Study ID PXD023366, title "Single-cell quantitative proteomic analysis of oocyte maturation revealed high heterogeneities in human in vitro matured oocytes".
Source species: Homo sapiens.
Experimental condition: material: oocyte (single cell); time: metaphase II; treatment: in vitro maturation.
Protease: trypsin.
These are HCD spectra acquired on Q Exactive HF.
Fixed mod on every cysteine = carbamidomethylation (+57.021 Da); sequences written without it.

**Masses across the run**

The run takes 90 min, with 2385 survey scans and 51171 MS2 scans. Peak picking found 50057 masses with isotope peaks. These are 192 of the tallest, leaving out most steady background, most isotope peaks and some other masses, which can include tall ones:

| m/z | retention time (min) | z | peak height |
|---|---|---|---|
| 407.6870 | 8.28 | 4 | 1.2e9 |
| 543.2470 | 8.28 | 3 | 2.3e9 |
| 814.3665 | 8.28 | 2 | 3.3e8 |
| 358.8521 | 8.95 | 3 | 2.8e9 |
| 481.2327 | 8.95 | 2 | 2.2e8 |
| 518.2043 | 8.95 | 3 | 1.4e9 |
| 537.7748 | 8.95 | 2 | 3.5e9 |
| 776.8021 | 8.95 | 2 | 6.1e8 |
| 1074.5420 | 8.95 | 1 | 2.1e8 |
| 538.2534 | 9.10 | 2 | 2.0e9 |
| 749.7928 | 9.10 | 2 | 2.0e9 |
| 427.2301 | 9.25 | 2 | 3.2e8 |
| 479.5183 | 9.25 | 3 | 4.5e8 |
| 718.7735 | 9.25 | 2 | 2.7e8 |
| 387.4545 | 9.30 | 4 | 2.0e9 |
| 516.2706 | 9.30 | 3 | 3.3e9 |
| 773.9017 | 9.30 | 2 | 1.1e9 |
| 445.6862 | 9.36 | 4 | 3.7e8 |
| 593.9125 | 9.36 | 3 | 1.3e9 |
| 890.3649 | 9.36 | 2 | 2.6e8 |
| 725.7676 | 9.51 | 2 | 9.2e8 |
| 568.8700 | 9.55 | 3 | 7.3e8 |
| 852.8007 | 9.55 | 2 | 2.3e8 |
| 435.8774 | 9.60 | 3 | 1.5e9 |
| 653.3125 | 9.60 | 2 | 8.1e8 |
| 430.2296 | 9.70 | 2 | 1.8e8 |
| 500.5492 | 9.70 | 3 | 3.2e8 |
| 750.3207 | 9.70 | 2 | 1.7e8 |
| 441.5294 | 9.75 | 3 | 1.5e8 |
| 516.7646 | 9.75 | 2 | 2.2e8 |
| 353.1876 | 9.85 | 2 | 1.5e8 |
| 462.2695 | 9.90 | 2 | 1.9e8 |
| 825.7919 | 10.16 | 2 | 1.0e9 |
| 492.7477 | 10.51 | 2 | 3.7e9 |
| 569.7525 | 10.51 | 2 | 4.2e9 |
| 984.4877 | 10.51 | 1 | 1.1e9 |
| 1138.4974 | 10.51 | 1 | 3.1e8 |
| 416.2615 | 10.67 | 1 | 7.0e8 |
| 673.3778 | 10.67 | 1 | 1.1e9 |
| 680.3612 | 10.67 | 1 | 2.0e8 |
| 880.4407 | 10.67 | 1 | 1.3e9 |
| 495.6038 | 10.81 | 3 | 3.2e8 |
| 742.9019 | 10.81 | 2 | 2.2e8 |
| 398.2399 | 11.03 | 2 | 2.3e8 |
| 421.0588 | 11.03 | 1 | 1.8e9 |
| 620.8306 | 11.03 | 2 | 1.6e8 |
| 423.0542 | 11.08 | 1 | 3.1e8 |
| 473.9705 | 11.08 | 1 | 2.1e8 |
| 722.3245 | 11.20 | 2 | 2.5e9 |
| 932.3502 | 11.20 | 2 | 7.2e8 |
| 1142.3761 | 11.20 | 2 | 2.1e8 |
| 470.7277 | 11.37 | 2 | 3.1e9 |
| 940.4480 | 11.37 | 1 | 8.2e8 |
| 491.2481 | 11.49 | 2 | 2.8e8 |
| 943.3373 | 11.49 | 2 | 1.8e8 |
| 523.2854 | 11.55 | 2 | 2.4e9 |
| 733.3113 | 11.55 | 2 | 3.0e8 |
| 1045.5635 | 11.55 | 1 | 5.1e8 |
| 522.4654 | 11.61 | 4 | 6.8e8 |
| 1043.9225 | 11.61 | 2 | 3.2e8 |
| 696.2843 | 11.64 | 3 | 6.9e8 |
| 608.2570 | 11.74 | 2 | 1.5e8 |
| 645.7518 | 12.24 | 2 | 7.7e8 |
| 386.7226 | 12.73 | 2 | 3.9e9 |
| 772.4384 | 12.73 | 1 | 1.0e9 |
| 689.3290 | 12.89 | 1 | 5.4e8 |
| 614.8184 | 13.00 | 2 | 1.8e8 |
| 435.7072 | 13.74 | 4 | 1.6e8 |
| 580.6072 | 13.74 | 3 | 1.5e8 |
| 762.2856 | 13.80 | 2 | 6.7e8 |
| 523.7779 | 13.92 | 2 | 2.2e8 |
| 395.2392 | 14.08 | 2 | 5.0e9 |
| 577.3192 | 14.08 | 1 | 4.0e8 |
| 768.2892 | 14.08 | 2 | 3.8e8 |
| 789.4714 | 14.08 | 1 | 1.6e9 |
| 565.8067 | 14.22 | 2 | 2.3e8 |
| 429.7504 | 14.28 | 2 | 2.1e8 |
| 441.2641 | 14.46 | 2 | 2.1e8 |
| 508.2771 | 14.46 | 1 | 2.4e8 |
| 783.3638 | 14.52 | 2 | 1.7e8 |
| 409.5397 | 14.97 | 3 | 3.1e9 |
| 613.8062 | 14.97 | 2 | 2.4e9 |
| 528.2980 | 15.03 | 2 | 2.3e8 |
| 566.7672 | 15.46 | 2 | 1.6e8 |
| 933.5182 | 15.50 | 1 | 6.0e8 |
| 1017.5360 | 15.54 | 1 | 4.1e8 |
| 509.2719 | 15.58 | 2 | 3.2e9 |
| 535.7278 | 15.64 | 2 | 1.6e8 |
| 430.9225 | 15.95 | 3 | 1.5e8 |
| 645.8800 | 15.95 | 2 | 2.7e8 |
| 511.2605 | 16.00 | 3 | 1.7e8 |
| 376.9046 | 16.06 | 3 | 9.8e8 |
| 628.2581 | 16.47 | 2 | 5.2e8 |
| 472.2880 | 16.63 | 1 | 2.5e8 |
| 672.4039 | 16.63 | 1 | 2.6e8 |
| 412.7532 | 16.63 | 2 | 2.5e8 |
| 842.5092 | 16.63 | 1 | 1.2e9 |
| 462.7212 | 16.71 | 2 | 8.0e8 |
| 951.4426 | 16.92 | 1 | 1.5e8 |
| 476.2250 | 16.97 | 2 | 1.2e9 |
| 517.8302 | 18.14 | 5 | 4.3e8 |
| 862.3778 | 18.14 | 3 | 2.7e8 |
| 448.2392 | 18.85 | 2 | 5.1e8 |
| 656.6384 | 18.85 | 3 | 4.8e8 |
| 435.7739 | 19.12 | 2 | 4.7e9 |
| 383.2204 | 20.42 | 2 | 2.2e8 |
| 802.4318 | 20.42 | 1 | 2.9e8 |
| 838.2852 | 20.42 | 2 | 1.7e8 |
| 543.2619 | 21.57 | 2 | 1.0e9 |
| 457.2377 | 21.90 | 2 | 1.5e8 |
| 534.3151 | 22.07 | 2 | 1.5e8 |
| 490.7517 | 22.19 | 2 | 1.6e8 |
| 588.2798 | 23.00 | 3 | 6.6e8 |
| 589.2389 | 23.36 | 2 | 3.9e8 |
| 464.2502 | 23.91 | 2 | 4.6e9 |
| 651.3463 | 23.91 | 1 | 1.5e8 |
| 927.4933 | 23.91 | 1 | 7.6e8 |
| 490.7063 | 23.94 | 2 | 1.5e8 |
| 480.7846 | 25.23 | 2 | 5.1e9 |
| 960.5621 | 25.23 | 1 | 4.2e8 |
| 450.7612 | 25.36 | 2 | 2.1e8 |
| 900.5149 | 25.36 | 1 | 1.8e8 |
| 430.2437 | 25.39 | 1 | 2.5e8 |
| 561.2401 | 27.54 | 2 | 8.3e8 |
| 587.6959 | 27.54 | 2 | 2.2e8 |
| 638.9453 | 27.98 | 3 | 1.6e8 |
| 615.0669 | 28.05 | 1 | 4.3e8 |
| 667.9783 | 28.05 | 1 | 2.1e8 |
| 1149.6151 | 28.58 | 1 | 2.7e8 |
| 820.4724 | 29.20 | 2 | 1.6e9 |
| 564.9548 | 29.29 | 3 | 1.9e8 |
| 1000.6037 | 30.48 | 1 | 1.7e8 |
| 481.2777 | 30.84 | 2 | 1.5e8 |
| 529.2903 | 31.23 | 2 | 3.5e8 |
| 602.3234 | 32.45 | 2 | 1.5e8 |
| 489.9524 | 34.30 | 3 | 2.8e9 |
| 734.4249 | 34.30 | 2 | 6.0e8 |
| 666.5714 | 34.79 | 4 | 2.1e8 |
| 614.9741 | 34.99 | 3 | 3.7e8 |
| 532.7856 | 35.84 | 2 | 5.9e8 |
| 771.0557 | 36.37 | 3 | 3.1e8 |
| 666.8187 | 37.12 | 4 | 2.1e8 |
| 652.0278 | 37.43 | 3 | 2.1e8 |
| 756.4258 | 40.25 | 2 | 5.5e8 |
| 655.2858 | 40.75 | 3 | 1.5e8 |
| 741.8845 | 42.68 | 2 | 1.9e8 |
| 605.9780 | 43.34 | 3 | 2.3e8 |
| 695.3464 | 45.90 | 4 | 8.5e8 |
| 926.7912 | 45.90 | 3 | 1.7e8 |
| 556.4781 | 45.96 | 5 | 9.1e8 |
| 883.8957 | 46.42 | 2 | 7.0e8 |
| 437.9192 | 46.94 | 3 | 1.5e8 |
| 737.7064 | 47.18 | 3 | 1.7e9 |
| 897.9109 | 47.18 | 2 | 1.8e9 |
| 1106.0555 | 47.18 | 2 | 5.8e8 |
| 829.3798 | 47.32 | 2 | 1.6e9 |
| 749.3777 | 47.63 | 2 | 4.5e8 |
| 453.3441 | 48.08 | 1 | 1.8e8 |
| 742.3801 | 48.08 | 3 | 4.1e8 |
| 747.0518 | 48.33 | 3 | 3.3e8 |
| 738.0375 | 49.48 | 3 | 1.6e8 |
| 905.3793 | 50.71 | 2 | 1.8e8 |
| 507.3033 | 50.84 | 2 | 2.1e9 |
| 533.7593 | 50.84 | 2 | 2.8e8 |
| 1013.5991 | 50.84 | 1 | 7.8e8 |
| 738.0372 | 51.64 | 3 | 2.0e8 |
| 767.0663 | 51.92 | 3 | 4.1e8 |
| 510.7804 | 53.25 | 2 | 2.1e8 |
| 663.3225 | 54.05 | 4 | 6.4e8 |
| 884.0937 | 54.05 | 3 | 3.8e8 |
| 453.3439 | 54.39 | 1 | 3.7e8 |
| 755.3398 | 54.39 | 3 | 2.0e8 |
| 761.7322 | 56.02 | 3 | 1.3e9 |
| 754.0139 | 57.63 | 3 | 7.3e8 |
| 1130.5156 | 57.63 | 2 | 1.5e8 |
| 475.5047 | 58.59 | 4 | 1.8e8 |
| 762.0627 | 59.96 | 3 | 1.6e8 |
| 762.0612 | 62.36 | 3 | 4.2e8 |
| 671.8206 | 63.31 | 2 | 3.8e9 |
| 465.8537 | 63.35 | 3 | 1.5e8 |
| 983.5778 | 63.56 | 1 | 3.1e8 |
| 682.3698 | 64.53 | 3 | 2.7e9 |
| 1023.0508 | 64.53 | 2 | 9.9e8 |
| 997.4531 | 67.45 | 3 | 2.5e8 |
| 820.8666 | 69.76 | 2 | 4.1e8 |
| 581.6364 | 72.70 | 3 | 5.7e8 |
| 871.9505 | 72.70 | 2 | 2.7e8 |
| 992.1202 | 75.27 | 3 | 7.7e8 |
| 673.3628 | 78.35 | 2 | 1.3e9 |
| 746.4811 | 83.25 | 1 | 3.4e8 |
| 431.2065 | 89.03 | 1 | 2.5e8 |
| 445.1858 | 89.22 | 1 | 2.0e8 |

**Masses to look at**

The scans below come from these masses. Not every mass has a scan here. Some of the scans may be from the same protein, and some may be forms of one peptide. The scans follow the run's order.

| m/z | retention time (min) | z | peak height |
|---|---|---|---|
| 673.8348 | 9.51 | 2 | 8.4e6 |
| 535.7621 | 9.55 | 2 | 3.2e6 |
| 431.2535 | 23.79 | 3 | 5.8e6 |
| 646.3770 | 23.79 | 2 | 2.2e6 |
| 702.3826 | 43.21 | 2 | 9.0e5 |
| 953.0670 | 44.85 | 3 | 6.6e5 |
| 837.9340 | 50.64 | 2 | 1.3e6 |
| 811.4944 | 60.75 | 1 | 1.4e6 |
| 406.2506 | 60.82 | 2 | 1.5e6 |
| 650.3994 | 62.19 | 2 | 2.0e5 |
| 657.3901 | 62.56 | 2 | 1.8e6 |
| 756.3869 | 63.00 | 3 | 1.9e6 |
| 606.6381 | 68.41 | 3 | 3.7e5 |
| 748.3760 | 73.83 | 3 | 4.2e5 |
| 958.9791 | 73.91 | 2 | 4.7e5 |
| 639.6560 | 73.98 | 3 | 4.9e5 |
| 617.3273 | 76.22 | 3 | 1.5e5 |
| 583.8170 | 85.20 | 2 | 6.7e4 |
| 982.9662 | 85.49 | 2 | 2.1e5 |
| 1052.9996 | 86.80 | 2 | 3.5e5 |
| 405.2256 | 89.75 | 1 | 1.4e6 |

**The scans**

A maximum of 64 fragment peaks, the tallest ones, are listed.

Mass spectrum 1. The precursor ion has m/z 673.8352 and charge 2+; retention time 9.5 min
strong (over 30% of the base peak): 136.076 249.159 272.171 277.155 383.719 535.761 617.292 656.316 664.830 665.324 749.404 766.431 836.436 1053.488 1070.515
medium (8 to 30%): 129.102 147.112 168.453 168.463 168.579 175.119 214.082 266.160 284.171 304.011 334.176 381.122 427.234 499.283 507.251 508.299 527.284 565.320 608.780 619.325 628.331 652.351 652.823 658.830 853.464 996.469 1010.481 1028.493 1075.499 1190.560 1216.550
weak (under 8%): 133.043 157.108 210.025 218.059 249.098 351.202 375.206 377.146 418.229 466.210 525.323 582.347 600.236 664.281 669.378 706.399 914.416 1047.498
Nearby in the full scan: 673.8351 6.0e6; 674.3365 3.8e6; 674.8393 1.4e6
Top hit: LYGCSPSGPRPR [99%]
Identified fragments: 133.043: immonium C(cam), 136.076: immonium Y, 157.108: y1-H2O, 175.119: y1, 218.059: internal GC, 249.159: a2, 272.171: y2, 277.155: b2, 334.176: b3, 375.206: y7-NH3++, 381.122: internal YGC, 383.719: y7++, 418.229: y8-H2O++, 427.234: y8++, 507.251: y9++, 508.299: y4-NH3, 525.323: y4, 535.761: y10++, 565.320: y5-NH3, 582.347: y5, 608.780: y11-NH3++, 617.292: y11++, 652.351: y6-NH3, 664.830: precursor-H2O++, 665.324: precursor-NH3++, 669.378: y6, 749.404: y7-NH3, 766.431: y7, 836.436: y8-NH3, 853.464: y8, 996.469: y9-NH3, 1047.498: a10, 1053.488: y10-NH3, 1070.515: y10, 1075.499: b10, 1216.550: y11-NH3

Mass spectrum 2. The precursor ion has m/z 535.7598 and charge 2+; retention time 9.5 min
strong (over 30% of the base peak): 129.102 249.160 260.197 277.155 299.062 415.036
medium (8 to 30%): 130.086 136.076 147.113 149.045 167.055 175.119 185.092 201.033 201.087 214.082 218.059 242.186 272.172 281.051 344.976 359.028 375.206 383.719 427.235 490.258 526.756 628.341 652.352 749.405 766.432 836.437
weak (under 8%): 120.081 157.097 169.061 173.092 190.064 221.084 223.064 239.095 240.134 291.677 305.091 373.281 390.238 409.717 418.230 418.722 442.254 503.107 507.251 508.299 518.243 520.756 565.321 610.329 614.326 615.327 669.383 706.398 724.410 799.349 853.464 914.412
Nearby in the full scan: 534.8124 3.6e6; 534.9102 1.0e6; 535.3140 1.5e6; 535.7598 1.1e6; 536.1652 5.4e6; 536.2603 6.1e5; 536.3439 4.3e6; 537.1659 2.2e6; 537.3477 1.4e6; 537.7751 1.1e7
Relative to scan 1, this peptide measures about 276.15 Da lighter. The peaks in common include that scan's y1, y2, y6, y7, y7++, y8, y8++ and y9++. Shifted by that mass: that scan's b10 to 799.349 (b8 here).
Top hit: GCSPSGPRPR [99%]
Identified fragments: 175.119: y1, 190.064: a2, 218.059: b2, 272.172: y2, 291.677: y5++, 305.091: b3, 375.206: y7-NH3++, 383.719: y7++, 418.230: y8-H2O++, 418.722: y8-NH3++, 427.235: y8++, 507.251: y9++, 508.299: y4-NH3, 526.756: precursor-H2O++, 565.321: y5-NH3, 652.352: y6-NH3, 669.383: y6, 749.405: y7-NH3, 766.432: y7, 799.349: b8, 836.437: y8-NH3, 853.464: y8

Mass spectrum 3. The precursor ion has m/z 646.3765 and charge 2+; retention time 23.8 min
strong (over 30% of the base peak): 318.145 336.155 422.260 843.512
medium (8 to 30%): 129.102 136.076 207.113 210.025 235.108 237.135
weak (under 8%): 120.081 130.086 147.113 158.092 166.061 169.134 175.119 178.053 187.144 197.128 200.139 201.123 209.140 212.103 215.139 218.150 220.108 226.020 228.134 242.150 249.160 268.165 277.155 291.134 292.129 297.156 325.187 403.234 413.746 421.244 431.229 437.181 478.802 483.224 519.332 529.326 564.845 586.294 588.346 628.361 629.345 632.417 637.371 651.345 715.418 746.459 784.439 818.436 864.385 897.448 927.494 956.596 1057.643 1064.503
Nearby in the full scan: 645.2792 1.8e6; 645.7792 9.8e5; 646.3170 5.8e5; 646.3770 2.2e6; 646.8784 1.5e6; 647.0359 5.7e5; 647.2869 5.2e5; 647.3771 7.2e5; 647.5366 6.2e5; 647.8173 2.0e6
Top hit: YATLPNIMK(me3)AK [90%]
Identified fragments: 129.102: y1-H2O, 130.086: y1-NH3, 136.076: immonium Y, 147.113: y1, 187.144: internal TL-CO, 197.128: internal TL-H2O, 200.139: y2-H2O, 201.123: y2-NH3, 207.113: a2, 212.103: internal PN, 215.139: internal TL, 218.150: y2, 228.134: internal NI, 235.108: b2, 318.145: b3-H2O, 325.187: internal LPN, 336.155: b3, 413.746: y7-NH3++, 422.260: y7++, 431.229: b4-H2O, 478.802: y8++, 519.332: y4, 529.326: y9++, 564.845: y10++, 632.417: y5, 637.371: precursor-H2O++, 746.459: y6, 843.512: y7, 956.596: y8, 1057.643: y9

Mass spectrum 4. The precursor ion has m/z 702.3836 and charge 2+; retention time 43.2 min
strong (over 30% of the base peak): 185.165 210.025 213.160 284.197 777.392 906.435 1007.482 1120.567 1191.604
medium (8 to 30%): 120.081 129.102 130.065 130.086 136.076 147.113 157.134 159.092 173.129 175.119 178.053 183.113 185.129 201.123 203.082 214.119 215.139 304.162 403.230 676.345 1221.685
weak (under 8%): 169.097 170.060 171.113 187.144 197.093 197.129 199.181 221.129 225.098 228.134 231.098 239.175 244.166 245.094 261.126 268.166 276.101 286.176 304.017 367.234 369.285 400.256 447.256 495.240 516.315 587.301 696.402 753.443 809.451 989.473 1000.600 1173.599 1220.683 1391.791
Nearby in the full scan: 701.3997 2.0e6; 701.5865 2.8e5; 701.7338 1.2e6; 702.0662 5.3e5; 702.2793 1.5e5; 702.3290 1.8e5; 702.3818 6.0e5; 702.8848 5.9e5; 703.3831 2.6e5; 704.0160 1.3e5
Top hit: VLALTETCLVER [99%]
Identified fragments: 157.134: internal LA-CO, 175.119: y1, 185.129: internal LA, 185.165: a2, 187.144: internal LT-CO, 197.129: internal LT-H2O, 213.160: b2, 215.139: internal LT, 231.098: internal TE, 268.166: internal ALT-H2O, 284.197: b3, 286.176: internal ALT, 304.162: y2, 403.230: y3, 495.240: y8-H2O++, 516.315: y4, 587.301: y10-H2O++, 676.345: y5, 777.392: y6, 906.435: y7, 989.473: y8-H2O, 1007.482: y8, 1120.567: y9, 1173.599: y10-H2O, 1191.604: y10

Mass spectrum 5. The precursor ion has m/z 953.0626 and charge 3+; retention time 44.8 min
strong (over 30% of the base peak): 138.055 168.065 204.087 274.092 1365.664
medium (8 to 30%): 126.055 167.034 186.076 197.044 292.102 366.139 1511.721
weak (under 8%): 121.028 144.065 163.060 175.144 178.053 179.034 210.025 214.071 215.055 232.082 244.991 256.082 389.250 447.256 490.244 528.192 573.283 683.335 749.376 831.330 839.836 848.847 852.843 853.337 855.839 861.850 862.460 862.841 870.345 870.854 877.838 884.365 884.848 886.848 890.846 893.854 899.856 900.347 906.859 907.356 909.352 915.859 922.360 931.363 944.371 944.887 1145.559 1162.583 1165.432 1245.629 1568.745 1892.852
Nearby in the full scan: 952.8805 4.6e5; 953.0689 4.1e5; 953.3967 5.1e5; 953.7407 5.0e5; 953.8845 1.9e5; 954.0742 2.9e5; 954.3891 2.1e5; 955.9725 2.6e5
Top hit: WN(HexNAc3Hex4Fuc1NeuAc1)LSASDITR [90%]
Identified fragments: 138.055: HexNAc fragment, 144.065: HexNAc fragment, 168.065: HexNAc-2H2O, 186.076: HexNAc-H2O, 204.087: HexNAc, 274.092: NeuAc-H2O, 292.102: NeuAc, 366.139: HexHexNAc, 389.250: y3, 528.192: Hex2HexNAc, 683.335: Y1++, 749.376: y7, 862.460: y8, 1162.583: Y0, 1365.664: Y1, 1511.721: Y1+Fuc, 1568.745: Y2, 1892.852: Y4

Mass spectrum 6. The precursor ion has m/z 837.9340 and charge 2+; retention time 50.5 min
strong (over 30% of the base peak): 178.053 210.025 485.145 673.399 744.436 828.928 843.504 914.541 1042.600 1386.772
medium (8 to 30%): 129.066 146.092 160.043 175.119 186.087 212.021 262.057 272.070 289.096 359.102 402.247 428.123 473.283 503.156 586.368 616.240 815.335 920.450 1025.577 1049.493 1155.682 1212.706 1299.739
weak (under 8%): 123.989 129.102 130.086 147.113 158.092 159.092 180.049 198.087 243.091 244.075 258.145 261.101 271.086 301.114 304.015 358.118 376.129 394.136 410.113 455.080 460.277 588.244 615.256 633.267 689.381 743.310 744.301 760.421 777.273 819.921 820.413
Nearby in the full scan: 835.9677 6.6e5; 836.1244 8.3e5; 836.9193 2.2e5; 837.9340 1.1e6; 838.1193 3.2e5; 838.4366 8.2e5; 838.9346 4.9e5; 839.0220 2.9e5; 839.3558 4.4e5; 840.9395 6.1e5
Top hit: QCSSGLQAVASIAGGIR [99%]
Identified fragments: 129.066: internal AG, 158.092: y1-NH3, 175.119: y1, 186.087: internal AGG, 258.145: internal SGL, 261.101: a2, 271.086: b2-H2O, 272.070: b2-NH3, 289.096: b2, 358.118: b3-H2O, 359.102: b3-NH3, 376.129: b3, 402.247: y4, 473.283: y5, 503.156: b5-NH3, 586.368: y6, 615.256: b6-H2O, 616.240: b6-NH3, 633.267: b6, 673.399: y7, 743.310: b7-H2O, 744.301: b7-NH3, 744.436: y8, 815.335: b8-NH3, 828.928: precursor-H2O++, 843.504: y9, 914.541: y10, 1025.577: y11-NH3, 1042.600: y11, 1155.682: y12, 1212.706: y13, 1299.739: y14, 1386.772: y15

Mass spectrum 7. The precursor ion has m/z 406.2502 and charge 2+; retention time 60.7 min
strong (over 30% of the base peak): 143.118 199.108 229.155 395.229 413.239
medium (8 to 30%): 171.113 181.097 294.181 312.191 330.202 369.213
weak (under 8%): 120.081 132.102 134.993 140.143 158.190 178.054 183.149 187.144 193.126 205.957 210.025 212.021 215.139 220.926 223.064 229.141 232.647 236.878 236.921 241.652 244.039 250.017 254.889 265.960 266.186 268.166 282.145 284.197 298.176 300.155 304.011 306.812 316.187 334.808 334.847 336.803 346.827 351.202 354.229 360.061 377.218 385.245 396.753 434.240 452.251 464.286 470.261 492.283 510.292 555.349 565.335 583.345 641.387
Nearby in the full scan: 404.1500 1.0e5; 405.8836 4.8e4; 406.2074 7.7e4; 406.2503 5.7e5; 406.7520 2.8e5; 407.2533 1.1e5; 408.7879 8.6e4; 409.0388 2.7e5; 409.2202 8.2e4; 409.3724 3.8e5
Top hit: GLPTITPL [99%]
Identified fragments: 132.102: y1, 143.118: a2, 171.113: b2, 181.097: internal PT-H2O, 187.144: internal TI-CO, 199.108: internal PT, 215.139: internal TI, 229.155: y2, 268.166: b3, 298.176: internal TIT-H2O, 312.191: y3-H2O, 316.187: internal TIT, 330.202: y3, 351.202: b4-H2O, 369.213: b4, 413.239: internal PTIT, 464.286: b5-H2O, 510.292: internal PTITP, 555.349: a6, 565.335: b6-H2O, 583.345: b6, 641.387: y6

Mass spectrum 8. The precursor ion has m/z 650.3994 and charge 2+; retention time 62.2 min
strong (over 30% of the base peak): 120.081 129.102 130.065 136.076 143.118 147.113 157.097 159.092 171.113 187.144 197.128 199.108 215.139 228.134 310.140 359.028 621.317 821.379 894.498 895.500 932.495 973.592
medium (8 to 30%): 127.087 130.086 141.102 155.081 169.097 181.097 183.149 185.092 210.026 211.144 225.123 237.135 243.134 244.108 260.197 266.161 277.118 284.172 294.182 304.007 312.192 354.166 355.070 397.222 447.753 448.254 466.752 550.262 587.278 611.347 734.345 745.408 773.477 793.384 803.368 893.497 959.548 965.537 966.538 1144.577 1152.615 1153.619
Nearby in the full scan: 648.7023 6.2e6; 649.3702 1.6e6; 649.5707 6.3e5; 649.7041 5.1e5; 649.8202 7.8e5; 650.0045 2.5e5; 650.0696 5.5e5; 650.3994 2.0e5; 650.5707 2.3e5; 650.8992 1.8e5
Top hit: GVAVSLTLGEIIK [90%]
Identified fragments: 129.102: a2, 130.086: y1-NH3, 147.113: y1, 157.097: b2, 228.134: b3, 260.197: y2, 773.477: y7, 973.592: y9

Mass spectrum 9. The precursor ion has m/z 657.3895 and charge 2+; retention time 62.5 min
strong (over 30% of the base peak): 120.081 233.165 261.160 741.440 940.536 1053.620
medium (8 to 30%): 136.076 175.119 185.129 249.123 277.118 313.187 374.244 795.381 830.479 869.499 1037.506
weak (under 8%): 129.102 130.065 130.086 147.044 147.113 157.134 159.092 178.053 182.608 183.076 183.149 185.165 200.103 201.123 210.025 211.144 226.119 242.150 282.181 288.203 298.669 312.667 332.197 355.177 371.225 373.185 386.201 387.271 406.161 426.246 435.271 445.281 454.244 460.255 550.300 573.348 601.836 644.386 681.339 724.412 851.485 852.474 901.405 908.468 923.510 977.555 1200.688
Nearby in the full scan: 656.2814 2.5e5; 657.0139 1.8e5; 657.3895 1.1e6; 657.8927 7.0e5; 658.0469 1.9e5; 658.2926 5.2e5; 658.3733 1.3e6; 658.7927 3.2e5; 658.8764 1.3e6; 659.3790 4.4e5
Top hit: IFIAQPAWVLR [99%]
Identified fragments: 120.081: immonium F, 157.134: internal IA-CO, 159.092: immonium W, 175.119: y1, 185.129: internal IA, 200.103: internal AQ, 226.119: internal QP, 233.165: a2, 261.160: b2, 288.203: y2, 313.187: internal IAQ, 332.197: internal FIA, 355.177: internal PAW, 371.225: y6++, 374.244: b3, 387.271: y3, 445.281: b4, 454.244: internal PAWV, 460.255: internal FIAQ, 644.386: y5, 852.474: y7-NH3, 869.499: y7, 923.510: y8-NH3, 940.536: y8, 1053.620: y9, 1200.688: y10
Another precursor seems to contribute: FEELNMDLFR/2 at m/z 657.31, with 277.118: b2, 406.161: b3, 435.271: y3, 550.300: y4, 681.339: y5, 795.381: y6, 908.468: y7, 1037.506: y8

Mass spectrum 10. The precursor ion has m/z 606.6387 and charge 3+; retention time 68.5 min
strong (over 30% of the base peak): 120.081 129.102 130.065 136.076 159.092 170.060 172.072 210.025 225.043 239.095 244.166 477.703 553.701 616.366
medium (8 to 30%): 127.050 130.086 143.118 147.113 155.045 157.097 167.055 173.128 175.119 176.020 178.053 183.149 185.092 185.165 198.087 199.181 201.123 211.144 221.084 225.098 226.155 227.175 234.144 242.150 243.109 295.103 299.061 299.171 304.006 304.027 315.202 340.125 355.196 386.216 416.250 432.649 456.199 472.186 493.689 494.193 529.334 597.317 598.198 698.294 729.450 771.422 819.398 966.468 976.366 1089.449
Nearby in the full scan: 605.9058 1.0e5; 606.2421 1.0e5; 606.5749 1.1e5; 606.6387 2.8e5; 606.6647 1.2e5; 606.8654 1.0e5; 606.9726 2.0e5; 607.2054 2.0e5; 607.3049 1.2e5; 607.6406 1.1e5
Top hit: GNAGGIQPDLLISLTAPK plus an iron(III) ion in place of three protons (+52.911 Da), site not determined [90%]
Identified fragments: 129.102: y1-H2O, 130.086: y1-NH3, 147.113: y1, 155.045: b2-NH3, 172.072: b2, 225.098: b3-H2O, 226.155: y2-H2O, 243.109: b3, 244.166: y2, 299.171: internal GIQ, 315.202: y3, 340.125: b5-NH3, 416.250: y4, 529.334: y5, 616.366: y6, 729.450: y7, 976.366: b10, 1089.449: b11

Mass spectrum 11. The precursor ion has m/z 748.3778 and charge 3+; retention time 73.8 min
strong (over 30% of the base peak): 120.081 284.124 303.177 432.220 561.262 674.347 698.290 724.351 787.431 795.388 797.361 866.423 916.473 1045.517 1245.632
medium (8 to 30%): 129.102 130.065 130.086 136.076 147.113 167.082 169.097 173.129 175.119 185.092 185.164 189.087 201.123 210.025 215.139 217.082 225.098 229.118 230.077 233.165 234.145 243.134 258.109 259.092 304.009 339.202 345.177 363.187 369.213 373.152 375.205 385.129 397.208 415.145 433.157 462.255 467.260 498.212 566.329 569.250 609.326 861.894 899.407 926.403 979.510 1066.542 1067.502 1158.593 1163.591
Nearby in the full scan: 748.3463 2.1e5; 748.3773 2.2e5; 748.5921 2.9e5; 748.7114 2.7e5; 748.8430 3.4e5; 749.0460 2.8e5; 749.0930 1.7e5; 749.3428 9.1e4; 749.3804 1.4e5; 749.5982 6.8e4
Top hit: ESDTPLQQVSIEEILEEQR [99%]
Identified fragments: 175.119: y1, 189.087: a2, 217.082: b2, 303.177: y2, 339.202: internal PLQ, 415.145: b4-H2O, 432.220: y3, 433.157: b4, 467.260: internal PLQQ, 561.262: y4, 566.329: internal PLQQV, 674.347: y5, 787.431: y6, 899.407: b8, 916.473: y7, 1045.517: y8, 1067.502: b10-H2O, 1158.593: y9, 1245.632: y10

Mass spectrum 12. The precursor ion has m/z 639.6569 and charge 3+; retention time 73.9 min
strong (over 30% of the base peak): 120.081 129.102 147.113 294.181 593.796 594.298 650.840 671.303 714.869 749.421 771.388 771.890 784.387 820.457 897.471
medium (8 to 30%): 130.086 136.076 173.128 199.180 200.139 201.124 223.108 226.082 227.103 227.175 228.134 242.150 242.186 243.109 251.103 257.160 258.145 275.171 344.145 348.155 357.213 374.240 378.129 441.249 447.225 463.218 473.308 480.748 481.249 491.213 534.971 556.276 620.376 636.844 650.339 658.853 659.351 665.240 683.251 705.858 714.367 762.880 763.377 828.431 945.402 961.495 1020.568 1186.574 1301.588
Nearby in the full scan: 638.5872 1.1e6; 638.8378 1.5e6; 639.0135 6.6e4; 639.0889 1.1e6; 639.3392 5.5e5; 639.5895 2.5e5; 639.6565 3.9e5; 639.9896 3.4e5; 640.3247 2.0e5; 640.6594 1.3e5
Top hit: YSTDESITSLAEFVVQK [99%]
Identified fragments: 120.081: immonium F, 129.102: y1-H2O, 130.086: y1-NH3, 136.076: immonium Y, 147.113: y1, 223.108: a2, 251.103: b2, 257.160: y2-H2O, 258.145: y2-NH3, 275.171: y2, 348.155: internal AEF, 357.213: y3-NH3, 374.240: y3, 447.225: internal AEFV, 473.308: y4, 620.376: y5, 665.240: b6-H2O, 683.251: b6, 749.421: y6, 820.457: y7, 1020.568: y9

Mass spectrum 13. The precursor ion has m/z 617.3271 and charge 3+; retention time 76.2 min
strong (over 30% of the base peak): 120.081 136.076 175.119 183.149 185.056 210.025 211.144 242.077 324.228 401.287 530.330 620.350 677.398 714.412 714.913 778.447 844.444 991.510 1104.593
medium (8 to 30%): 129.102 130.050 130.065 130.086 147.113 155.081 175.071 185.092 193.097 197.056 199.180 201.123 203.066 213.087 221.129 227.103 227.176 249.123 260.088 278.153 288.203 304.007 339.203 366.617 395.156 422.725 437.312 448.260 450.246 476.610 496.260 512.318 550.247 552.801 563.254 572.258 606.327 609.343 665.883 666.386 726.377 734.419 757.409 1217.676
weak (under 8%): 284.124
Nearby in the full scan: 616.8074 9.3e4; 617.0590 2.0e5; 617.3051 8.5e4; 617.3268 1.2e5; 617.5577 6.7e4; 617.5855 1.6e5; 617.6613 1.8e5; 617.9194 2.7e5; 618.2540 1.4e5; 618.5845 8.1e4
Top hit: DSGYPLIIFSHGLGAFR [99%]
Identified fragments: 120.081: immonium F, 136.076: immonium Y, 175.071: a2, 175.119: y1, 183.149: internal PL-CO, 185.056: b2-H2O, 199.180: internal LI-CO, 203.066: b2, 211.144: internal PL, 227.176: internal LI, 242.077: b3-H2O, 260.088: b3, 324.228: internal PLI, 422.725: y8++, 437.312: internal PLII, 450.246: y4, 496.260: y9++, 552.801: y10++, 609.343: y11++, 620.350: y6, 665.883: y12++, 666.386: y12++ M+1, 714.412: y13++, 714.913: y13++ M+1, 757.409: y7, 844.444: y8, 991.510: y9, 1104.593: y10, 1217.676: y11

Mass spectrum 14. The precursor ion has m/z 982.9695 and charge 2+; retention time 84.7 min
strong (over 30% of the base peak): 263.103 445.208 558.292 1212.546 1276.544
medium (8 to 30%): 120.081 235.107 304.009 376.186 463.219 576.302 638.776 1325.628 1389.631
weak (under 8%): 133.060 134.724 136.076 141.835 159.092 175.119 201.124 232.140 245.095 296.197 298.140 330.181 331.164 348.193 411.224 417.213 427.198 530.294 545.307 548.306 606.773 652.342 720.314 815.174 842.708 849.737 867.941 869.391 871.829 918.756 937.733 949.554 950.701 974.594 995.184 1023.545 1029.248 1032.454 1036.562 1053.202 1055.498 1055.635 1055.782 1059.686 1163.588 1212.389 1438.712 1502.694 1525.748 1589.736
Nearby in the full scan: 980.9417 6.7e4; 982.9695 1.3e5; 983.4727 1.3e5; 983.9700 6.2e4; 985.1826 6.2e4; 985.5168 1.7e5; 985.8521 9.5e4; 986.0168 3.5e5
Top hit: DFISIIPM(ox)YGCFSSVGR [99%]
Identified fragments: 120.081: immonium F, 136.076: immonium Y, 175.119: y1, 201.124: internal IS, 232.140: y2, 235.107: a2, 245.095: b2-H2O, 263.103: b2, 331.164: internal SSVG, 348.193: a3, 376.186: b3, 445.208: b4-H2O, 463.219: b4, 548.306: a5, 558.292: b5-H2O, 576.302: b5, 606.773: y11-CH4SO++, 638.776: y11++, 652.342: y6, 869.391: y8, 1032.454: y9, 1212.546: y11-CH4SO, 1276.544: y11, 1325.628: y12-CH4SO, 1389.631: y12, 1438.712: y13-CH4SO, 1525.748: y14-CH4SO, 1589.736: y14

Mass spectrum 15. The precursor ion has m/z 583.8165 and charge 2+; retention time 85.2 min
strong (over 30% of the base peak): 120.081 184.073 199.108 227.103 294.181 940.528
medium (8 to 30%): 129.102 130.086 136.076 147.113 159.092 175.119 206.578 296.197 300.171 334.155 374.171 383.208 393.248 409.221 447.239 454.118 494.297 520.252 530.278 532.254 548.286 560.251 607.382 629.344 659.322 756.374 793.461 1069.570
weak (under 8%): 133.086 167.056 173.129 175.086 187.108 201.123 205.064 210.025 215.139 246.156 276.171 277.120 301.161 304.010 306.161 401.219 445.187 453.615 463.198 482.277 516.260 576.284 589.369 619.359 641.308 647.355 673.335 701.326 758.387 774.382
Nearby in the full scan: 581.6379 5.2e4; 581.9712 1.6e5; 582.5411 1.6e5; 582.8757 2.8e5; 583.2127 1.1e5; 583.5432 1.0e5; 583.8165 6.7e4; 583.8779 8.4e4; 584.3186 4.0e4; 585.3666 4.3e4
Top hit: PEFWLTVFK [99%]
Identified fragments: 120.081: immonium F, 129.102: y1-H2O, 130.086: y1-NH3, 147.113: y1, 159.092: immonium W, 173.129: internal TV-CO, 199.108: a2, 201.123: internal TV, 215.139: internal LT, 227.103: b2, 276.171: y2-H2O, 277.120: internal EF, 294.181: y2, 300.171: internal WL, 306.161: internal FW-CO, 334.155: internal FW, 374.171: b3, 383.208: internal WLT-H2O, 393.248: y3, 401.219: internal WLT, 445.187: internal EFW-H2O, 447.239: internal FWL, 463.198: internal EFW, 494.297: y4, 532.254: a4, 548.286: internal FWLT, 560.251: b4, 576.284: internal EFWL, 589.369: y5-H2O, 607.382: y5, 673.335: b5, 756.374: b6-H2O, 774.382: b6, 793.461: y6, 940.528: y7, 1069.570: y8

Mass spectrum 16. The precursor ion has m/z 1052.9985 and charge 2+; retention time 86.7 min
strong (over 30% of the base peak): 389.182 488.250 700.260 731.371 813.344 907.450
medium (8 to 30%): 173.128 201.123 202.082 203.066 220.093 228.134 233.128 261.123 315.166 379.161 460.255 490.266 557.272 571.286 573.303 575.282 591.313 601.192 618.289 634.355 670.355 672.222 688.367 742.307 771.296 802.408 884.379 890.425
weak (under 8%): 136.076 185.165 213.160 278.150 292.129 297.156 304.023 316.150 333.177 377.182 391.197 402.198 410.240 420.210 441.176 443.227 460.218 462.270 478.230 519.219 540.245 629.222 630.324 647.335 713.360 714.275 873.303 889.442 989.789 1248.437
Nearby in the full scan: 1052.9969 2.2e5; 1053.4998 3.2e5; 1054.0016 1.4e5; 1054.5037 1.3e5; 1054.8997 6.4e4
Top hit: unknown

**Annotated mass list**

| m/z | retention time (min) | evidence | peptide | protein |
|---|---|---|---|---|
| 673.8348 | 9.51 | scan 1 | LYGCSPSGPRPR | ASTL |
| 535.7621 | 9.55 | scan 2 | GCSPSGPRPR | ASTL |
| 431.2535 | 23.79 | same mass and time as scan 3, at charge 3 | YATLPNIMK(me3)AK | ETFB |
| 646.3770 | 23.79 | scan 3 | YATLPNIMK(me3)AK | ETFB |
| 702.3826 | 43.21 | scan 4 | VLALTETCLVER | DNAJC13 |
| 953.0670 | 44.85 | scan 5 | WN(HexNAc3Hex4Fuc1NeuAc1)LSASDITR | ASTL |
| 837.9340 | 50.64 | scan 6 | QCSSGLQAVASIAGGIR | ACAA1 |
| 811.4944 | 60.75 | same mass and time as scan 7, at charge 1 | GLPTITPL | ASTL |
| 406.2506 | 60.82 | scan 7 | GLPTITPL | ASTL |
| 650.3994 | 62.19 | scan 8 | GVAVSLTLGEIIK | KPNA7 |
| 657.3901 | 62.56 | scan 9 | IFIAQPAWVLR | DNAJC13 |
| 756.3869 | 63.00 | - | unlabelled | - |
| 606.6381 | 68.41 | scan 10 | GNAGGIQPDLLISLTAPK + an iron(III) ion in place of three protons (+52.911 Da) (site open) | NAXE |
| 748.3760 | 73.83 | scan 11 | ESDTPLQQVSIEEILEEQR | LSM1 |
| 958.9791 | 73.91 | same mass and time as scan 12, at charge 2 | YSTDESITSLAEFVVQK | DNAJC13 |
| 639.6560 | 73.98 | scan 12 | YSTDESITSLAEFVVQK | DNAJC13 |
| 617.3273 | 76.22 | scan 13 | DSGYPLIIFSHGLGAFR | PAFAH2 |
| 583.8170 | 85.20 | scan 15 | PEFWLTVFK | NAP1L1 |
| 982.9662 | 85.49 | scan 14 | DFISIIPM(ox)YGCFSSVGR | ASTL |
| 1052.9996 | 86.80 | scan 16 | unlabelled | - |
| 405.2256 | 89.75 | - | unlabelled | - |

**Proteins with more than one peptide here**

- Scans 1, 2, 5, 7 and 14: 5 peptides of Astacin-like metalloendopeptidase (ASTL, Q6HA08). These scans cover residues 143-159, 247-254, 265-274 and 278-289 of its 431 residues.
- Scans 4, 9 and 12: 3 peptides of DnaJ homolog subfamily C member 13 (DNAJC13, O75165). These scans cover residues 226-242, 254-265 and 1987-1997 of its 2243 residues.